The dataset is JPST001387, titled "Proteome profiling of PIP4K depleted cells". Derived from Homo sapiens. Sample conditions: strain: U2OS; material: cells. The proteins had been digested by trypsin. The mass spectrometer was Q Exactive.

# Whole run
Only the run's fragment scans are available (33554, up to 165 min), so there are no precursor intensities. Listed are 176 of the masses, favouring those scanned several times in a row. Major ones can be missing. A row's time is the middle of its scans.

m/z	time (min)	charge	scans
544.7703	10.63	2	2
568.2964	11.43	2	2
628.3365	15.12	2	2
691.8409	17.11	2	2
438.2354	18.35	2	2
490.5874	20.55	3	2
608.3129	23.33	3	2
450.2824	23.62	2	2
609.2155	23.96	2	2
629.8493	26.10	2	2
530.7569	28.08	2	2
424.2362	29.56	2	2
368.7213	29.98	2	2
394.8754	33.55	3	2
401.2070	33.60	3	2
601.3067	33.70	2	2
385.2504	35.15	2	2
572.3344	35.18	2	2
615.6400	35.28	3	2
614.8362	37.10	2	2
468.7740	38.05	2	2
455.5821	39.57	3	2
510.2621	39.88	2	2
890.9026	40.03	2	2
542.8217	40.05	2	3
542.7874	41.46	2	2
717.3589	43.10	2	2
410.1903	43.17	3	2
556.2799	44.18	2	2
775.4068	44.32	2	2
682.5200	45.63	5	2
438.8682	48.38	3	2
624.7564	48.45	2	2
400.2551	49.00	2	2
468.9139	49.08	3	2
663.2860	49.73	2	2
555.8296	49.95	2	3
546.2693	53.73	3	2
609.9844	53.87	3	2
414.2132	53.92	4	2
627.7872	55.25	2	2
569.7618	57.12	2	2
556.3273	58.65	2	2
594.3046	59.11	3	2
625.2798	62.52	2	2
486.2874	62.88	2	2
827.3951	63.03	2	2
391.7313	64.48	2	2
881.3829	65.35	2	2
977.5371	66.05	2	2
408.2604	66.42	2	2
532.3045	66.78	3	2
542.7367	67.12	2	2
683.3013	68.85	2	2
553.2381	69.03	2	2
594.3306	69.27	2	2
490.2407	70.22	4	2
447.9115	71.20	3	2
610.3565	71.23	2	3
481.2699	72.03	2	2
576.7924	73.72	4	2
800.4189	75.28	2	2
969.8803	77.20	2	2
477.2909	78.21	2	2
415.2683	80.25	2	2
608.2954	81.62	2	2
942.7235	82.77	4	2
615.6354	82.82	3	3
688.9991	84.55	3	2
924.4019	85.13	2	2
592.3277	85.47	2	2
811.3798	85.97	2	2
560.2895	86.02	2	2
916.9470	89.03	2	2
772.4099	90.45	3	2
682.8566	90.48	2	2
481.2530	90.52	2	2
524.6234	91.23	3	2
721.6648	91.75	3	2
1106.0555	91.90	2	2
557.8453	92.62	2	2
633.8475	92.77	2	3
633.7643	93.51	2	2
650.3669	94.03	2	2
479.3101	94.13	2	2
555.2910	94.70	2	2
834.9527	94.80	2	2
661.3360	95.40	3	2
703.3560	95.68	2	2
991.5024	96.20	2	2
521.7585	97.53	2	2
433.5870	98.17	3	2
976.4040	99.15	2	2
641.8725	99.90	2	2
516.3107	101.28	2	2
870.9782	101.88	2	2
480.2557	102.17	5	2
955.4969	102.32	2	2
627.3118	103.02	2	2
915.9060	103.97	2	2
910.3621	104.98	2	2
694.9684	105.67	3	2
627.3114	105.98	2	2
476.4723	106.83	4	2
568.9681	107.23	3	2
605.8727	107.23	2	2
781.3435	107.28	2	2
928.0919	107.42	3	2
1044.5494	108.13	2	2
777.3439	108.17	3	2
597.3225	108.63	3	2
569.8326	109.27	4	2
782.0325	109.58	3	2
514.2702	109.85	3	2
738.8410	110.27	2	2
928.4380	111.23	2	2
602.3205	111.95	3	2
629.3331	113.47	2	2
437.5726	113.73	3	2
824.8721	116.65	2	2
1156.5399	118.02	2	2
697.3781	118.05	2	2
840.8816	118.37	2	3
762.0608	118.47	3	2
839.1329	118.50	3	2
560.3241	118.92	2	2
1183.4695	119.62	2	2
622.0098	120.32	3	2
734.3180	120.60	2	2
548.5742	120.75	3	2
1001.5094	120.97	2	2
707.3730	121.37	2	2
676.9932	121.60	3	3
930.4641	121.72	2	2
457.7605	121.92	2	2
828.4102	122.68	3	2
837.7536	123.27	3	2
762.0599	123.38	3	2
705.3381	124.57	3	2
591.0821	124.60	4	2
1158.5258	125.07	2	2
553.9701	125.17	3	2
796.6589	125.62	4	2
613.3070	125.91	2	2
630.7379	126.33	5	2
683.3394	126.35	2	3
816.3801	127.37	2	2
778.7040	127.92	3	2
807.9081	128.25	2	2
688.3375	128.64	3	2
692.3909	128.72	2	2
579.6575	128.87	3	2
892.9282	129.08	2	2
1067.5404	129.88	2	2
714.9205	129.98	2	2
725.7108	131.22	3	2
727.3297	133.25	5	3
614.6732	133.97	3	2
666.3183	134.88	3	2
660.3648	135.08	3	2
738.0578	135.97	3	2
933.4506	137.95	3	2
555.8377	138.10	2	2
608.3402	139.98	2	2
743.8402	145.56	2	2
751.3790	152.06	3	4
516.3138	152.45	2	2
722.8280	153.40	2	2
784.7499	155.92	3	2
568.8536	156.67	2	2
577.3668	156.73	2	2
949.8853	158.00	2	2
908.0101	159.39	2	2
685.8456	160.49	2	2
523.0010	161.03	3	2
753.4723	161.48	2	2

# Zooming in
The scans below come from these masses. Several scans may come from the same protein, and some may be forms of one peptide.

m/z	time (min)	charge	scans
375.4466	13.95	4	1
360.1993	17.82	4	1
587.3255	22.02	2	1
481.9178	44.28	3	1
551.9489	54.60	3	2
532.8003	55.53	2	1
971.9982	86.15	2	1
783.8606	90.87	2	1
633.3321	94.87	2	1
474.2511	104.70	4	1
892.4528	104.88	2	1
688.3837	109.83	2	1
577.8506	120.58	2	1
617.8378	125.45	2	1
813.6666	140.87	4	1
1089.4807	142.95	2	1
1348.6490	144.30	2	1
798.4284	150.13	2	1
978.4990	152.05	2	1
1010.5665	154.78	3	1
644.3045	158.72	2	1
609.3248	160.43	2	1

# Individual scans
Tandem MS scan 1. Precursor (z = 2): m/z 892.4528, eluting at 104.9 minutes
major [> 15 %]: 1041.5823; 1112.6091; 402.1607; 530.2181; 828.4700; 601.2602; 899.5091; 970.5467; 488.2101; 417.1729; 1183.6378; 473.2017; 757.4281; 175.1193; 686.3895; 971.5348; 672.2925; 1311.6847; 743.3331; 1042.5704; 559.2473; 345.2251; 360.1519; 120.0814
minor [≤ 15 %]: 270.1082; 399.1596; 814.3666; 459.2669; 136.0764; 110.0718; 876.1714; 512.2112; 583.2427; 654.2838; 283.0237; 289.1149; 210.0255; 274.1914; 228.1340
What each peak is: [(175.12, "y1"), (360.15, "b4"), (417.17, "b5"), (488.21, "b6"), (559.25, "b7"), (743.33, "b9"), (399.16, "b5-H2O"), (110.07, "H immonium"), (120.08, "F immonium")]
Candidates:
* GQSSGAASPGLFQAGHRR (confidence 85%)
* anything else (confidence 15%)
Source protein: Protein numb homolog (NUMB, P49757)

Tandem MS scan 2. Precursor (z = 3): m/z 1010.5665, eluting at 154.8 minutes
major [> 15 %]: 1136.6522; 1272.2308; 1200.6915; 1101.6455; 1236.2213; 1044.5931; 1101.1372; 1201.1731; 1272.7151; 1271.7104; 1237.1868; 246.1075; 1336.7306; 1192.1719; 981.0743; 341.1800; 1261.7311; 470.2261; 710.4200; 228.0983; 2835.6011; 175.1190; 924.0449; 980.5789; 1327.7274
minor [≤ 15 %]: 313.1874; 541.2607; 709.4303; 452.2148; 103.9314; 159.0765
What each peak is: [(175.12, "y1"), (710.42, "y6"), (1261.73, "y11"), (709.43, "y12^2+"), (980.58, "y17^2+"), (1044.59, "y18^2+"), (1101.14, "y19^2+"), (1136.65, "y20^2+"), (1200.69, "y21^2+"), (1236.22, "y22^2+"), (1271.71, "y23^2+"), (159.08, "b2"), (246.11, "b3"), (1192.17, "y21-NH3^2+"), (1327.73, "y24-NH3^2+"), (228.10, "b3-H2O"), (341.18, "b4-H2O"), (470.23, "b5-H2O"), (541.26, "b6-H2O"), (313.19, "internal QAL"), (981.07, "y17^2+ isotope"), (1101.65, "y19^2+ isotope")]
Candidates:
* TGSLEAAQALQNLALMRPELVIPPVLER (confidence 90%)
Source protein: Proteasome activator complex subunit 4 (PSME4, Q14997)

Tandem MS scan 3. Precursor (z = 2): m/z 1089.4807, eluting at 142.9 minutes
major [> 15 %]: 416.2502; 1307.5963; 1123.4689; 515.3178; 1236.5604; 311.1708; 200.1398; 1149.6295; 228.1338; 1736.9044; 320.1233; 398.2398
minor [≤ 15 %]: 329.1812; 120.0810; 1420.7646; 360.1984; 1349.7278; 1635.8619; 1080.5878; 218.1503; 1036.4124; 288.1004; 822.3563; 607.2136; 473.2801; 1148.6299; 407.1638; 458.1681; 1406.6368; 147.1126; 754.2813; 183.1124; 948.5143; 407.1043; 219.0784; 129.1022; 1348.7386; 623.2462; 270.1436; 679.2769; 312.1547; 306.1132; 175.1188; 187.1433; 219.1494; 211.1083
What each peak is: nothing assigned
Candidates: unassigned

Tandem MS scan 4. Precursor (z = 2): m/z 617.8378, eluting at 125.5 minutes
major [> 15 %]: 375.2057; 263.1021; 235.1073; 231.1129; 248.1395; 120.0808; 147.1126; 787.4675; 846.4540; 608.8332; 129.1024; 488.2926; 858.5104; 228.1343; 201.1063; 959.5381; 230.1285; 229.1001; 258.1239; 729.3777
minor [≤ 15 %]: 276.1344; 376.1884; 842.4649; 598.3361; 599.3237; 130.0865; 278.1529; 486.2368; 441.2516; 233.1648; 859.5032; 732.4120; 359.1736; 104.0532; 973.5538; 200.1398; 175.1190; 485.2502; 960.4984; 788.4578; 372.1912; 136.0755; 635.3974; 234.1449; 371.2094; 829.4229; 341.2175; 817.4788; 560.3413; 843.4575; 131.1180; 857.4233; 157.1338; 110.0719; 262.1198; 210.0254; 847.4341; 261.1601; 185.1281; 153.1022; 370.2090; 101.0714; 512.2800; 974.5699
What each peak is: [(147.11, "y1"), (278.15, "y2"), (375.21, "y3"), (488.29, "y4"), (732.41, "y6"), (846.45, "y7"), (959.54, "y8"), (276.13, "b2"), (129.10, "y1-H2O"), (130.09, "y1-NH3"), (829.42, "y7-NH3"), (258.12, "b2-H2O"), (371.21, "b3-H2O"), (372.19, "b3-NH3"), (485.25, "b4-H2O"), (486.24, "b4-NH3"), (598.34, "b5-H2O"), (599.32, "b5-NH3"), (729.38, "b6-H2O"), (842.46, "b7-H2O"), (101.07, "a1"), (248.14, "a2"), (608.83, "precursor-H2O^2+"), (200.14, "internal IN-CO"), (201.11, "internal PM-CO"), (228.13, "internal IN"), (229.10, "internal PM"), (233.16, "internal FI-CO"), (261.16, "internal FI"), (341.22, "internal INL"), (359.17, "internal NLM"), (104.05, "M immonium"), (120.08, "F immonium")]
Candidates:
* QFINLMLPMK (confidence 99%)
Source protein: DNA-dependent protein kinase catalytic subunit (PRKDC, P78527)

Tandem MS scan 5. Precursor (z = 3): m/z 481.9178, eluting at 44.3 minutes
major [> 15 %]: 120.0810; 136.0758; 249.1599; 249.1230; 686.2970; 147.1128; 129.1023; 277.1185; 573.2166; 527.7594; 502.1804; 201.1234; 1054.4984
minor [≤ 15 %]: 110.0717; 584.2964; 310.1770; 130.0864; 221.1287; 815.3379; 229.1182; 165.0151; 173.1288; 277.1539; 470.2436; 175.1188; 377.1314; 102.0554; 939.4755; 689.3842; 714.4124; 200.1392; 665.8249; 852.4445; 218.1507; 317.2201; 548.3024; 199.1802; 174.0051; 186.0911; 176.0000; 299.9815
What each peak is: [(147.11, "y1"), (218.15, "y2"), (317.22, "y3"), (689.38, "y6"), (852.44, "y7"), (939.48, "y8"), (470.24, "y8^2+"), (1054.50, "y9"), (527.76, "y9^2+"), (584.30, "y10^2+"), (665.82, "y11^2+"), (277.15, "b2"), (129.10, "y1-H2O"), (130.09, "y1-NH3"), (200.14, "y2-H2O"), (201.12, "y2-NH3"), (249.16, "a2"), (229.12, "internal ID"), (102.06, "E immonium"), (136.08, "Y immonium")]
Candidates:
* LYIDSYEKDVAK (confidence 99%)
Source protein: Phosphoglucomutase-1 (PGM1, P36871)

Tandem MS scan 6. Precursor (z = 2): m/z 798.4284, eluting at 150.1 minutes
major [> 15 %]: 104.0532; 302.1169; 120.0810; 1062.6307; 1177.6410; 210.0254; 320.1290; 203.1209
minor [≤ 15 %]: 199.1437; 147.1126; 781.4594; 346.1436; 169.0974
What each peak is: [(147.11, "y1"), (781.46, "y6"), (1062.63, "y9"), (320.13, "b3"), (302.12, "b3-H2O"), (169.10, "internal PA"), (346.14, "internal MVD"), (104.05, "M immonium"), (120.08, "F immonium")]
Candidates:
* STMVDPAINLFFLK (confidence 90%)
Source protein: Pre-mRNA-splicing regulator WTAP (WTAP, Q15007)

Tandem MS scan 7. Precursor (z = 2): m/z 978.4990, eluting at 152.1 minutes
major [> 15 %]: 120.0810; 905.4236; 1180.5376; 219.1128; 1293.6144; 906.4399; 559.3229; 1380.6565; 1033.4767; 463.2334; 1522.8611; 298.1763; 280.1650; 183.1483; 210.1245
What each peak is: [(559.32, "y5"), (905.42, "y9"), (1033.48, "y10"), (1180.54, "y11"), (1293.61, "y12"), (1380.66, "y13"), (219.11, "b2"), (463.23, "b4"), (120.08, "F immonium")]
Candidates:
* FAFPLSLFQGSSDGVEVR (confidence 90%)
Source protein: Translation initiation factor eIF2B subunit epsilon (EIF2B5, Q13144)

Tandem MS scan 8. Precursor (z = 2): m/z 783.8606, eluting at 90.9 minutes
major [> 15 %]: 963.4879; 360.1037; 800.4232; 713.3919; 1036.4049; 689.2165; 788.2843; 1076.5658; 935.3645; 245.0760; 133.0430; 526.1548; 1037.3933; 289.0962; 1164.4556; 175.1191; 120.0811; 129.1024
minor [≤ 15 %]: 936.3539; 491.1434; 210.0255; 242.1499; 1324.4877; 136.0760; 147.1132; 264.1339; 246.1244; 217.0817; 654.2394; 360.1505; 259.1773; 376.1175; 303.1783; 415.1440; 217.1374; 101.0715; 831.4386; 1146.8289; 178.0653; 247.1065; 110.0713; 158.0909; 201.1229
What each peak is: [(175.12, "y1"), (303.18, "y2"), (713.39, "y6"), (800.42, "y7"), (963.49, "y8"), (1076.57, "y9"), (245.08, "b2"), (360.10, "b3"), (491.14, "b4"), (158.09, "y1-NH3"), (217.08, "a2"), (376.12, "internal EDM"), (101.07, "Q immonium"), (136.08, "Y immonium")]
Candidates:
* DEDMLYSPELAQR (confidence 99%)
Source protein: WW domain-binding protein 11 (WBP11, Q9Y2W2)

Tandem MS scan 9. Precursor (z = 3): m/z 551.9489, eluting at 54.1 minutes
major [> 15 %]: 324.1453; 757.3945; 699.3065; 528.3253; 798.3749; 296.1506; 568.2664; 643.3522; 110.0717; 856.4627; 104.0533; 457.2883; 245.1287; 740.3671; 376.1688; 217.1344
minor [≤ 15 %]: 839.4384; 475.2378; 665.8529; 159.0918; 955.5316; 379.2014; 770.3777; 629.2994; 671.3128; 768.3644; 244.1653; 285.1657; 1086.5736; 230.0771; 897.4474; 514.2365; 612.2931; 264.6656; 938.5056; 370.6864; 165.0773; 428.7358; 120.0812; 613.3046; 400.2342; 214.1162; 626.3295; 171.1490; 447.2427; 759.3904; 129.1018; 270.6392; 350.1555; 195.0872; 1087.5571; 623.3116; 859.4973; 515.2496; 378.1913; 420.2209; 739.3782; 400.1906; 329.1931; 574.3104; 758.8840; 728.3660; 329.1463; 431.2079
What each peak is: [(244.17, "y2"), (457.29, "y4"), (528.33, "y5"), (264.67, "y5^2+"), (643.35, "y6"), (757.39, "y7"), (379.20, "y7^2+"), (856.46, "y8"), (428.74, "y8^2+"), (955.53, "y9"), (1086.57, "y10"), (665.85, "y12^2+"), (758.88, "y13^2+"), (324.15, "b2"), (568.27, "b4"), (699.31, "b5"), (350.16, "b5^2+"), (798.37, "b6"), (897.45, "b7"), (129.10, "y1-H2O"), (626.33, "y6-NH3"), (739.38, "y7-H2O"), (740.37, "y7-NH3"), (370.69, "y7-NH3^2+"), (839.44, "y8-NH3"), (420.22, "y8-NH3^2+"), (938.51, "y9-NH3"), (296.15, "a2"), (671.31, "a5"), (770.38, "a6"), (217.13, "internal PF-CO"), (230.08, "internal ND"), (245.13, "internal PF"), (285.17, "internal AGR"), (329.15, "internal VND"), (376.17, "internal PFM"), (400.19, "internal DAGR"), (431.21, "internal WPF"), (475.24, "internal PFMV"), (104.05, "M immonium"), (110.07, "H immonium"), (120.08, "F immonium"), (159.09, "W immonium"), (759.39, "y13^2+ isotope")]
Candidates:
* HWPFMVVNDAGRPK (confidence 99%)
Source protein: Heat shock cognate 71 kDa protein (HSPA8, P11142)

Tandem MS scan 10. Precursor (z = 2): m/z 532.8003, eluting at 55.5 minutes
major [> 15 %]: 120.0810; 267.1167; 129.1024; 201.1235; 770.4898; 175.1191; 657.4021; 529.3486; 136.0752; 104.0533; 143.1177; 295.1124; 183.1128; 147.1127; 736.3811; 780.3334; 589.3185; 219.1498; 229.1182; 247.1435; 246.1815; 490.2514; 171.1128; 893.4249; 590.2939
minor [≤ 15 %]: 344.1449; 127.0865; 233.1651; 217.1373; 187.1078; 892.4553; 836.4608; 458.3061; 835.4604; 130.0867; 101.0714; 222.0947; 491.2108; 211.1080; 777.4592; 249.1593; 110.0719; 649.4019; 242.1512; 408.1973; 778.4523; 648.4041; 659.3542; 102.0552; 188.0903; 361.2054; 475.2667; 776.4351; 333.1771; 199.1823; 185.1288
What each peak is: [(175.12, "y1"), (458.31, "y4"), (529.35, "y5"), (657.40, "y6"), (770.49, "y7"), (295.11, "b2"), (408.20, "b3"), (267.12, "a2"), (101.07, "Q immonium"), (104.05, "M immonium"), (136.08, "Y immonium")]
Candidates:
* MYLQAAIVR (confidence 99%)
Source protein: Cullin-2 (CUL2, Q13617)

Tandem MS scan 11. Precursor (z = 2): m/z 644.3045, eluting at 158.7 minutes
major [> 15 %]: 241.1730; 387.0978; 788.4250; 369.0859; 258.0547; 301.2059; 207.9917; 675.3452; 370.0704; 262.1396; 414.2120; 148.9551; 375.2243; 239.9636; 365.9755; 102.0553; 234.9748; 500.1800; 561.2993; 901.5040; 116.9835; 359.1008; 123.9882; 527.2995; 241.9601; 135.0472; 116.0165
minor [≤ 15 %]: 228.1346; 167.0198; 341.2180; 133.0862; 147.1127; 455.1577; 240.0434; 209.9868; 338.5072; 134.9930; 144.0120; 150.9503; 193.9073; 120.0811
What each peak is: [(147.11, "y1"), (262.14, "y2"), (375.22, "y3"), (561.30, "y4"), (675.35, "y5"), (788.43, "y6"), (901.50, "y7"), (258.05, "b2"), (387.10, "b3"), (500.18, "b4"), (240.04, "b2-H2O"), (369.09, "b3-H2O"), (370.07, "b3-NH3"), (116.02, "a1"), (359.10, "a3"), (228.13, "internal IN"), (341.22, "internal IIN"), (414.21, "internal INW"), (527.30, "internal IINW"), (102.06, "E immonium")]
Candidates:
* C[+39.9949]NEIINWLDK (confidence 75%)
* anything else (confidence 25%)
Source protein: Heat shock cognate 71 kDa protein (HSPA8, P11142), if the peptide is right

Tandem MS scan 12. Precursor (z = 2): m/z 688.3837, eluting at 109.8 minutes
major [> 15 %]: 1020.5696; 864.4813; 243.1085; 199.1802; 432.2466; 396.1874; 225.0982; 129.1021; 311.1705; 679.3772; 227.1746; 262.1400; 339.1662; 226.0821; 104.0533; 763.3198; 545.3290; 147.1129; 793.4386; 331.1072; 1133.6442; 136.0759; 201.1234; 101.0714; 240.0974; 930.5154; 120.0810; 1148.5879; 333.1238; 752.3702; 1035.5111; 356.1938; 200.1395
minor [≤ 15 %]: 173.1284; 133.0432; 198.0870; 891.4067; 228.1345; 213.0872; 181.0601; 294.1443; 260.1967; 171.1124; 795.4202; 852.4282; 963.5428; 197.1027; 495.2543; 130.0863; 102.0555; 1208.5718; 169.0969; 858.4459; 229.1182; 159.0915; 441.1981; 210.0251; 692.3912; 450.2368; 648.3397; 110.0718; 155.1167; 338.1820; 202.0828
What each peak is: [(147.11, "y1"), (262.14, "y2"), (432.25, "y4"), (545.33, "y5"), (692.39, "y6"), (793.44, "y7"), (864.48, "y8"), (963.54, "y9"), (1020.57, "y10"), (1133.64, "y11"), (243.11, "b2"), (356.19, "b3"), (129.10, "y1-H2O"), (130.09, "y1-NH3"), (225.10, "b2-H2O"), (226.08, "b2-NH3"), (338.18, "b3-H2O"), (339.17, "b3-NH3"), (396.19, "b4-NH3"), (495.25, "b5-NH3"), (101.07, "a1"), (679.38, "precursor-H2O^2+"), (171.11, "internal IG"), (200.14, "internal NI-CO"), (201.12, "internal LD-CO"), (228.13, "internal NI"), (229.12, "internal LD"), (120.08, "F immonium")]
Candidates:
* QNIGVATFIGLDK (confidence 99%)
Source protein: Structural maintenance of chromosomes protein 4 (SMC4, Q9NTJ3)

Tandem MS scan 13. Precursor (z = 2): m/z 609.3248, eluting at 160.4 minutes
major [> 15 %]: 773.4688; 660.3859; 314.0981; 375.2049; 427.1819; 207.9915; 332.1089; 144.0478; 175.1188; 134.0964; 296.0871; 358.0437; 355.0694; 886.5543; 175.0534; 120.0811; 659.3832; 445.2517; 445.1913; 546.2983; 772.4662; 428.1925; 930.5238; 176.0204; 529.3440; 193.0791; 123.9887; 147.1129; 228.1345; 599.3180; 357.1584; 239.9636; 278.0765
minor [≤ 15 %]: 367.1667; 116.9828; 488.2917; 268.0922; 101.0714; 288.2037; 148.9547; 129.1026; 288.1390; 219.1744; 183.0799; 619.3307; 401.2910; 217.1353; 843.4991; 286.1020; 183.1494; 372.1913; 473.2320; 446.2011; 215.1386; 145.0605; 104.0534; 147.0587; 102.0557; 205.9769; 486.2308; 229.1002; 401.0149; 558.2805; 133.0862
Compared with scan 4, this peptide measures about 17.03 Da lighter. The peaks in common include scan 4's y1, y3 and y4.
What each peak is: [(147.11, "y1"), (375.20, "y3"), (488.29, "y4"), (619.33, "y5"), (372.19, "b3"), (486.23, "b4"), (599.32, "b5"), (129.10, "y1-H2O"), (101.07, "Q immonium"), (104.05, "M immonium"), (120.08, "F immonium")]
Candidates:
* [-17.0265]-QFINLMLPMK (confidence 90%)
Source protein: DNA-dependent protein kinase catalytic subunit (PRKDC, P78527)

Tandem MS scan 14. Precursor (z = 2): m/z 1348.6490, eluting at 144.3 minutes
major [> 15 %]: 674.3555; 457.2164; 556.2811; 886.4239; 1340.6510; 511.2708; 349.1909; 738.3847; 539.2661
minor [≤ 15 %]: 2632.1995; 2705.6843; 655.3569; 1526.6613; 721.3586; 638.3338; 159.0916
What each peak is: [(349.19, "y3"), (674.36, "y6"), (886.42, "y8"), (1340.65, "y12"), (457.22, "b4"), (556.28, "b5"), (655.36, "b6"), (539.27, "b5-NH3"), (638.33, "b6-NH3"), (738.38, "b7-H2O"), (159.09, "W immonium")]
Candidates:
* VWGNVVTVEWADPVEEPDPEVMAK (confidence 90%)
Source protein: Heterogeneous nuclear ribonucleoprotein R (HNRNPR, O43390)

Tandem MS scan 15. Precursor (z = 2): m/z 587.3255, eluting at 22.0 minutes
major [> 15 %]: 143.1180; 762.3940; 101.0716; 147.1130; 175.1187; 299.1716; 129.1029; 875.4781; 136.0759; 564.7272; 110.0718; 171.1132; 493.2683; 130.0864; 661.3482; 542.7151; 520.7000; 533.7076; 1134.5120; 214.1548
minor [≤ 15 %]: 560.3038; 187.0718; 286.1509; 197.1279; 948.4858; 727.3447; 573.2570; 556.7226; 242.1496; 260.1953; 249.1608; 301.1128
What each peak is: [(147.11, "y1"), (260.20, "y2"), (560.30, "y5"), (661.35, "y6"), (762.39, "y7"), (875.48, "y8"), (171.11, "b2"), (299.17, "b3"), (129.10, "y1-H2O"), (130.09, "y1-NH3"), (493.27, "y9-H2O^2+"), (143.12, "a2"), (187.07, "internal DA"), (214.15, "internal QL-CO"), (242.15, "internal QL"), (301.11, "internal NDA"), (101.07, "Q immonium")]
Candidates:
* AVQLTTNDAIK (confidence 99%)
Source protein: Methionine synthase reductase (MTRR, Q9UBK8)

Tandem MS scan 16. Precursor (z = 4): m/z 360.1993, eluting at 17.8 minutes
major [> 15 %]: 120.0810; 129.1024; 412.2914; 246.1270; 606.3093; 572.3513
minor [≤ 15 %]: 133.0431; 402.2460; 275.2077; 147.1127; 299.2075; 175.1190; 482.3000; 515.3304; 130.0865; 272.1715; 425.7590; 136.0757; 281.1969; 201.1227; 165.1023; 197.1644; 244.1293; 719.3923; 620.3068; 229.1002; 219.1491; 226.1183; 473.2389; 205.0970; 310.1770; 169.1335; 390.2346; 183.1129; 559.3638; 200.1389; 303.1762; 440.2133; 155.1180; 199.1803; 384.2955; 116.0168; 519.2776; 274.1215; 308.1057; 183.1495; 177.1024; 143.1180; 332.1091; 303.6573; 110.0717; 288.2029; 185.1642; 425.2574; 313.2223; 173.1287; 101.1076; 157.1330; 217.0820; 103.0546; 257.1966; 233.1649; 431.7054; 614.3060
What each peak is: [(147.11, "y1"), (275.21, "y2"), (390.23, "y3"), (519.28, "y4"), (606.31, "y5"), (303.66, "y5^2+"), (440.21, "y7^2+"), (200.14, "b2"), (299.21, "b3"), (412.29, "b4"), (559.36, "b5"), (719.39, "b6"), (129.10, "y1-H2O"), (130.09, "y1-NH3"), (257.20, "y2-H2O"), (431.71, "y7-NH3^2+"), (183.11, "b2-NH3"), (281.20, "b3-H2O"), (101.11, "a1"), (384.30, "a4"), (173.13, "internal LS-CO"), (201.12, "internal LS"), (217.08, "internal SE"), (244.13, "internal DK"), (246.13, "internal C[+57.0215]L-CO"), (274.12, "internal C[+57.0215]L"), (308.11, "internal FC[+57.0215]"), (332.11, "internal SED"), (120.08, "F immonium"), (133.04, "C(cam) immonium")]
Candidates:
* KAVLFC[+57.0215]LSEDKK (confidence 99%)
Source protein: Cofilin-1 (CFL1, P23528)

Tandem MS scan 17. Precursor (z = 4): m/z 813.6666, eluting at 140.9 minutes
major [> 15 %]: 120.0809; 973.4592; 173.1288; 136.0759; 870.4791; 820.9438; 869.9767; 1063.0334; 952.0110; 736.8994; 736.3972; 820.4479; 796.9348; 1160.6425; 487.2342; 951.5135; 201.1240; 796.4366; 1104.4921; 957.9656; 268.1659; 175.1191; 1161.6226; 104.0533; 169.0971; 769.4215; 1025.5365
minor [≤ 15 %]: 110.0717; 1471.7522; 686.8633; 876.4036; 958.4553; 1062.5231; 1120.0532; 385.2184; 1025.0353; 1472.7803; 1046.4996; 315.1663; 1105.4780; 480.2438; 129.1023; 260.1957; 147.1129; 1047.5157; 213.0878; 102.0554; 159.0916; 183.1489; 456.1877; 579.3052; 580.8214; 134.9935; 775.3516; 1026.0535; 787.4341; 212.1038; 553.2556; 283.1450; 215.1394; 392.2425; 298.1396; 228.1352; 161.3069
What each peak is: [(175.12, "y1"), (775.35, "y6"), (876.40, "y7"), (973.46, "y8"), (487.23, "y8^2+"), (1104.49, "y9"), (1046.50, "y18^2+"), (1160.64, "b10"), (580.82, "b10^2+"), (686.86, "b12^2+"), (736.40, "b13^2+"), (820.45, "b15^2+"), (869.98, "b16^2+"), (951.51, "b17^2+"), (1025.04, "b18^2+"), (385.22, "y3-H2O"), (169.10, "internal PA"), (213.09, "internal DP"), (228.14, "internal NI"), (268.17, "internal VPA"), (480.24, "internal PDVPA"), (102.06, "E immonium"), (104.05, "M immonium"), (110.07, "H immonium"), (120.08, "F immonium"), (136.08, "Y immonium"), (736.90, "b13^2+ isotope"), (820.94, "b15^2+ isotope"), (870.48, "b16^2+ isotope"), (952.01, "b17^2+ isotope"), (1025.54, "b18^2+ isotope")]
Candidates:
* LLLHSDRDPIPDVPAVYFVMPTEENIDR (confidence 90%)
Source protein: Sec1 family domain-containing protein 1 (SCFD1, Q8WVM8)

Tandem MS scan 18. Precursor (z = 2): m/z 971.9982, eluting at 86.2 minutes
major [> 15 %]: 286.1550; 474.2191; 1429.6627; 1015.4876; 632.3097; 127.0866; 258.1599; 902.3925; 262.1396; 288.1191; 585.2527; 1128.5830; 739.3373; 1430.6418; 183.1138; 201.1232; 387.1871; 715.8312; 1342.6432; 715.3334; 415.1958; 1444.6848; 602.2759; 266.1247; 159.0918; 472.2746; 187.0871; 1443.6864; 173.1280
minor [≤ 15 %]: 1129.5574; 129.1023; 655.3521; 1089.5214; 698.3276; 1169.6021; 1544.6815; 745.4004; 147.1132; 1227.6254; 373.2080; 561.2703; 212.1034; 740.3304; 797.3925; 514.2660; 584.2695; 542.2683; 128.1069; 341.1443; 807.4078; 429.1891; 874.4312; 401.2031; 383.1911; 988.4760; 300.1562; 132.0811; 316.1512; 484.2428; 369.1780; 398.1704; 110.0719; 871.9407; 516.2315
What each peak is: [(147.11, "y1"), (262.14, "y2"), (474.22, "y4"), (602.28, "y5"), (739.34, "y6"), (902.39, "y7"), (1015.49, "y8"), (1128.58, "y9"), (1227.63, "y10"), (1342.64, "y11"), (1443.69, "y12"), (807.41, "y14^2+"), (871.94, "y15^2+"), (201.12, "b2"), (387.19, "b4"), (129.10, "y1-H2O"), (584.27, "y5-H2O"), (585.25, "y5-NH3"), (183.11, "b2-H2O"), (369.18, "b4-H2O"), (698.33, "b7-H2O"), (797.39, "b8-H2O"), (173.13, "a2"), (266.12, "internal HQ"), (288.12, "internal TEG"), (300.16, "internal EGL"), (316.15, "internal TDV"), (341.14, "internal QPD"), (401.20, "internal TEGL"), (429.19, "internal YHQ"), (542.27, "internal LYHQ"), (110.07, "H immonium"), (1444.68, "y12 isotope")]
Candidates:
* VTEGLTDVILYHQPDDK (confidence 90%)
Source protein: Heterogeneous nuclear ribonucleoprotein Q (SYNCRIP, O60506)

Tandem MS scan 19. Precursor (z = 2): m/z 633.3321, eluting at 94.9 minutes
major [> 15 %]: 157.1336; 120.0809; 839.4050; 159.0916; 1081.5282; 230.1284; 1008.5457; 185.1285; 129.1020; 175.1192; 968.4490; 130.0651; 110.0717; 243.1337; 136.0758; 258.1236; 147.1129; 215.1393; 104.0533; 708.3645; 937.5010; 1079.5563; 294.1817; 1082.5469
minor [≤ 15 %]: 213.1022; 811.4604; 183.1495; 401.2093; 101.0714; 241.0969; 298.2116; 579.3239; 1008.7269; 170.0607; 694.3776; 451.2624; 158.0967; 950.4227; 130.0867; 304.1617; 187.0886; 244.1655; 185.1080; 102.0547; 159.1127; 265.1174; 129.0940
What each peak is: [(175.12, "y1"), (451.26, "y3"), (579.32, "y4"), (708.36, "y5"), (839.41, "y6"), (968.45, "y7"), (1081.53, "y8"), (185.13, "b2"), (298.21, "b3"), (157.13, "a2"), (101.07, "Q immonium"), (102.05, "E immonium"), (104.05, "M immonium"), (136.08, "Y immonium")]
Candidates:
* AILEMEQYIR (confidence 99%)
Source protein: Non-structural maintenance of chromosomes element 1 homolog (NSMCE1, Q8WV22)

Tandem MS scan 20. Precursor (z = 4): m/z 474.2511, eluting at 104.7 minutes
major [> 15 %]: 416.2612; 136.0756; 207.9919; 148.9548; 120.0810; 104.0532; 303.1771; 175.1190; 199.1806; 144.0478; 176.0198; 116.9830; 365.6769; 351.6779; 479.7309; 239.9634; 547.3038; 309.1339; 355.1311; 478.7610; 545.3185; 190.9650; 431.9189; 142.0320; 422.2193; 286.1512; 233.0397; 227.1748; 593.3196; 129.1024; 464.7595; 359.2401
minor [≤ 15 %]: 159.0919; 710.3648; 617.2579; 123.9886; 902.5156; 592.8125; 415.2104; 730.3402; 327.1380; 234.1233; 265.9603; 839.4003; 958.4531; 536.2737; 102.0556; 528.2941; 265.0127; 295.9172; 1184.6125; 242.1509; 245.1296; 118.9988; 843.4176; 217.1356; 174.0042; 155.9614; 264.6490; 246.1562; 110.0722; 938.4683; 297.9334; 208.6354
What each peak is: [(175.12, "y1"), (303.18, "y2"), (416.26, "y3"), (208.64, "y3^2+"), (547.30, "y4"), (710.36, "y5"), (839.40, "y6"), (938.47, "y7"), (227.17, "b2"), (843.42, "b7"), (422.22, "b7^2+"), (478.76, "b8^2+"), (528.29, "b9^2+"), (1184.61, "b10"), (592.81, "b10^2+"), (286.15, "y2-NH3"), (199.18, "a2"), (617.26, "internal PHMHN"), (730.34, "internal PHMHNI"), (102.06, "E immonium"), (104.05, "M immonium"), (110.07, "H immonium"), (136.08, "Y immonium"), (593.32, "b10^2+ isotope")]
Candidates:
* LLPHMHNIVEYMLQR (confidence 99%)
Source protein: Transportin-1 (TNPO1, Q92973)

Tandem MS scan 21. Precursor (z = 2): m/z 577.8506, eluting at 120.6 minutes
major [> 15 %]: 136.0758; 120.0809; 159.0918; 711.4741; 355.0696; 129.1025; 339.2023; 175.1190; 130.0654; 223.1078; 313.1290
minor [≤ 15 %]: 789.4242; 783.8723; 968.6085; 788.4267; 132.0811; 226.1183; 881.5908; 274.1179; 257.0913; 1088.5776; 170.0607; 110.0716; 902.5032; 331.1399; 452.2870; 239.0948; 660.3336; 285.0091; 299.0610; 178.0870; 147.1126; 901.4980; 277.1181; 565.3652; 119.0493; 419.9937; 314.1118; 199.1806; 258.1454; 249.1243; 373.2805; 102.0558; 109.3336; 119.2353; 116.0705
What each peak is: [(147.11, "y1"), (373.28, "y3"), (711.47, "y6"), (968.61, "y9"), (274.12, "b2"), (331.14, "b3"), (129.10, "y1-H2O"), (313.13, "b3-H2O"), (258.15, "internal SGI"), (339.20, "internal IPQ"), (452.29, "internal IPQL"), (159.09, "W immonium")]
Candidates:
* WSGIPQLLLK (confidence 99%)
Source protein: Short transient receptor potential channel 4-associated protein (TRPC4AP, Q8TEL6)

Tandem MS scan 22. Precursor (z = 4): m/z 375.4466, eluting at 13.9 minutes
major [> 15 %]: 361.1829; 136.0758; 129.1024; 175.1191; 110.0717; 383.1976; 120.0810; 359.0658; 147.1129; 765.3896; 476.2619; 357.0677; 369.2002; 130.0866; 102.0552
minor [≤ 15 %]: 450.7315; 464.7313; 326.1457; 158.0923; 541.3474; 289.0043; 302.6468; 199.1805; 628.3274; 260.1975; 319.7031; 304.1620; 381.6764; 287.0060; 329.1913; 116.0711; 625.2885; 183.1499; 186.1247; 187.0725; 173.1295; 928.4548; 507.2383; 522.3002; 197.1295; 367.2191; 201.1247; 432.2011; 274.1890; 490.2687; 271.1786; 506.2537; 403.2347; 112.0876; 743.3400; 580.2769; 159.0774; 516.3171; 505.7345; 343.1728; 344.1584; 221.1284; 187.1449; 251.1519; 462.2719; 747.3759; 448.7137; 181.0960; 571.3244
What each peak is: [(175.12, "y1"), (304.16, "y2"), (361.18, "y3"), (181.10, "y3^2+"), (571.32, "y5"), (186.12, "b2"), (628.33, "b6"), (765.39, "b7"), (383.20, "b7^2+"), (928.45, "b8"), (464.73, "b8^2+"), (158.09, "y1-NH3"), (343.17, "y3-H2O"), (344.16, "y3-NH3"), (120.08, "b3-H2O^2+"), (747.38, "b7-H2O"), (159.08, "internal GE-CO"), (187.07, "internal GE"), (251.15, "internal LH"), (102.06, "E immonium"), (110.07, "H immonium"), (112.09, "R-NH3 immonium"), (136.08, "Y immonium")]
Candidates:
* GKAEELHYPLGER (confidence 99%)
Source protein: Reticulocalbin-2 (RCN2, Q14257)

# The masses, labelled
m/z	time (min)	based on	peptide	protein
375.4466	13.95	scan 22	GKAEELHYPLGER	RCN2
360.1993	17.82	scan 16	KAVLFC[+57.0215]LSEDKK	CFL1
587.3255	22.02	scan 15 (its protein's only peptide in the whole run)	AVQLTTNDAIK	MTRR (rests on one peptide)
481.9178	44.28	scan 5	LYIDSYEKDVAK	PGM1
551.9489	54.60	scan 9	HWPFMVVNDAGRPK	HSPA8
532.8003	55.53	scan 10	MYLQAAIVR	CUL2
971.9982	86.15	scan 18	VTEGLTDVILYHQPDDK	SYNCRIP
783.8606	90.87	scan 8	DEDMLYSPELAQR	WBP11
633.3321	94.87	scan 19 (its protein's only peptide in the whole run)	AILEMEQYIR	NSMCE1 (rests on one peptide)
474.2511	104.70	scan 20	LLPHMHNIVEYMLQR	TNPO1
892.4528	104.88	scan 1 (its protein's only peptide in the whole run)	GQSSGAASPGLFQAGHRR	NUMB (rests on one peptide)
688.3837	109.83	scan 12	QNIGVATFIGLDK	SMC4
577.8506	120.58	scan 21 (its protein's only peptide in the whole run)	WSGIPQLLLK	TRPC4AP (rests on one peptide)
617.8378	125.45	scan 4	QFINLMLPMK	PRKDC
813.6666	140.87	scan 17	LLLHSDRDPIPDVPAVYFVMPTEENIDR	SCFD1
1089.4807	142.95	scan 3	unknown	-
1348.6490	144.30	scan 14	VWGNVVTVEWADPVEEPDPEVMAK	HNRNPR
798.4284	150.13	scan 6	STMVDPAINLFFLK	WTAP
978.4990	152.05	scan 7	FAFPLSLFQGSSDGVEVR	EIF2B5
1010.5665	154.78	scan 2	TGSLEAAQALQNLALMRPELVIPPVLER	PSME4
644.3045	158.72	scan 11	C[+39.9949]NEIINWLDK (uncertain)	HSPA8, if the peptide is right
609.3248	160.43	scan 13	[-17.0265]-QFINLMLPMK	PRKDC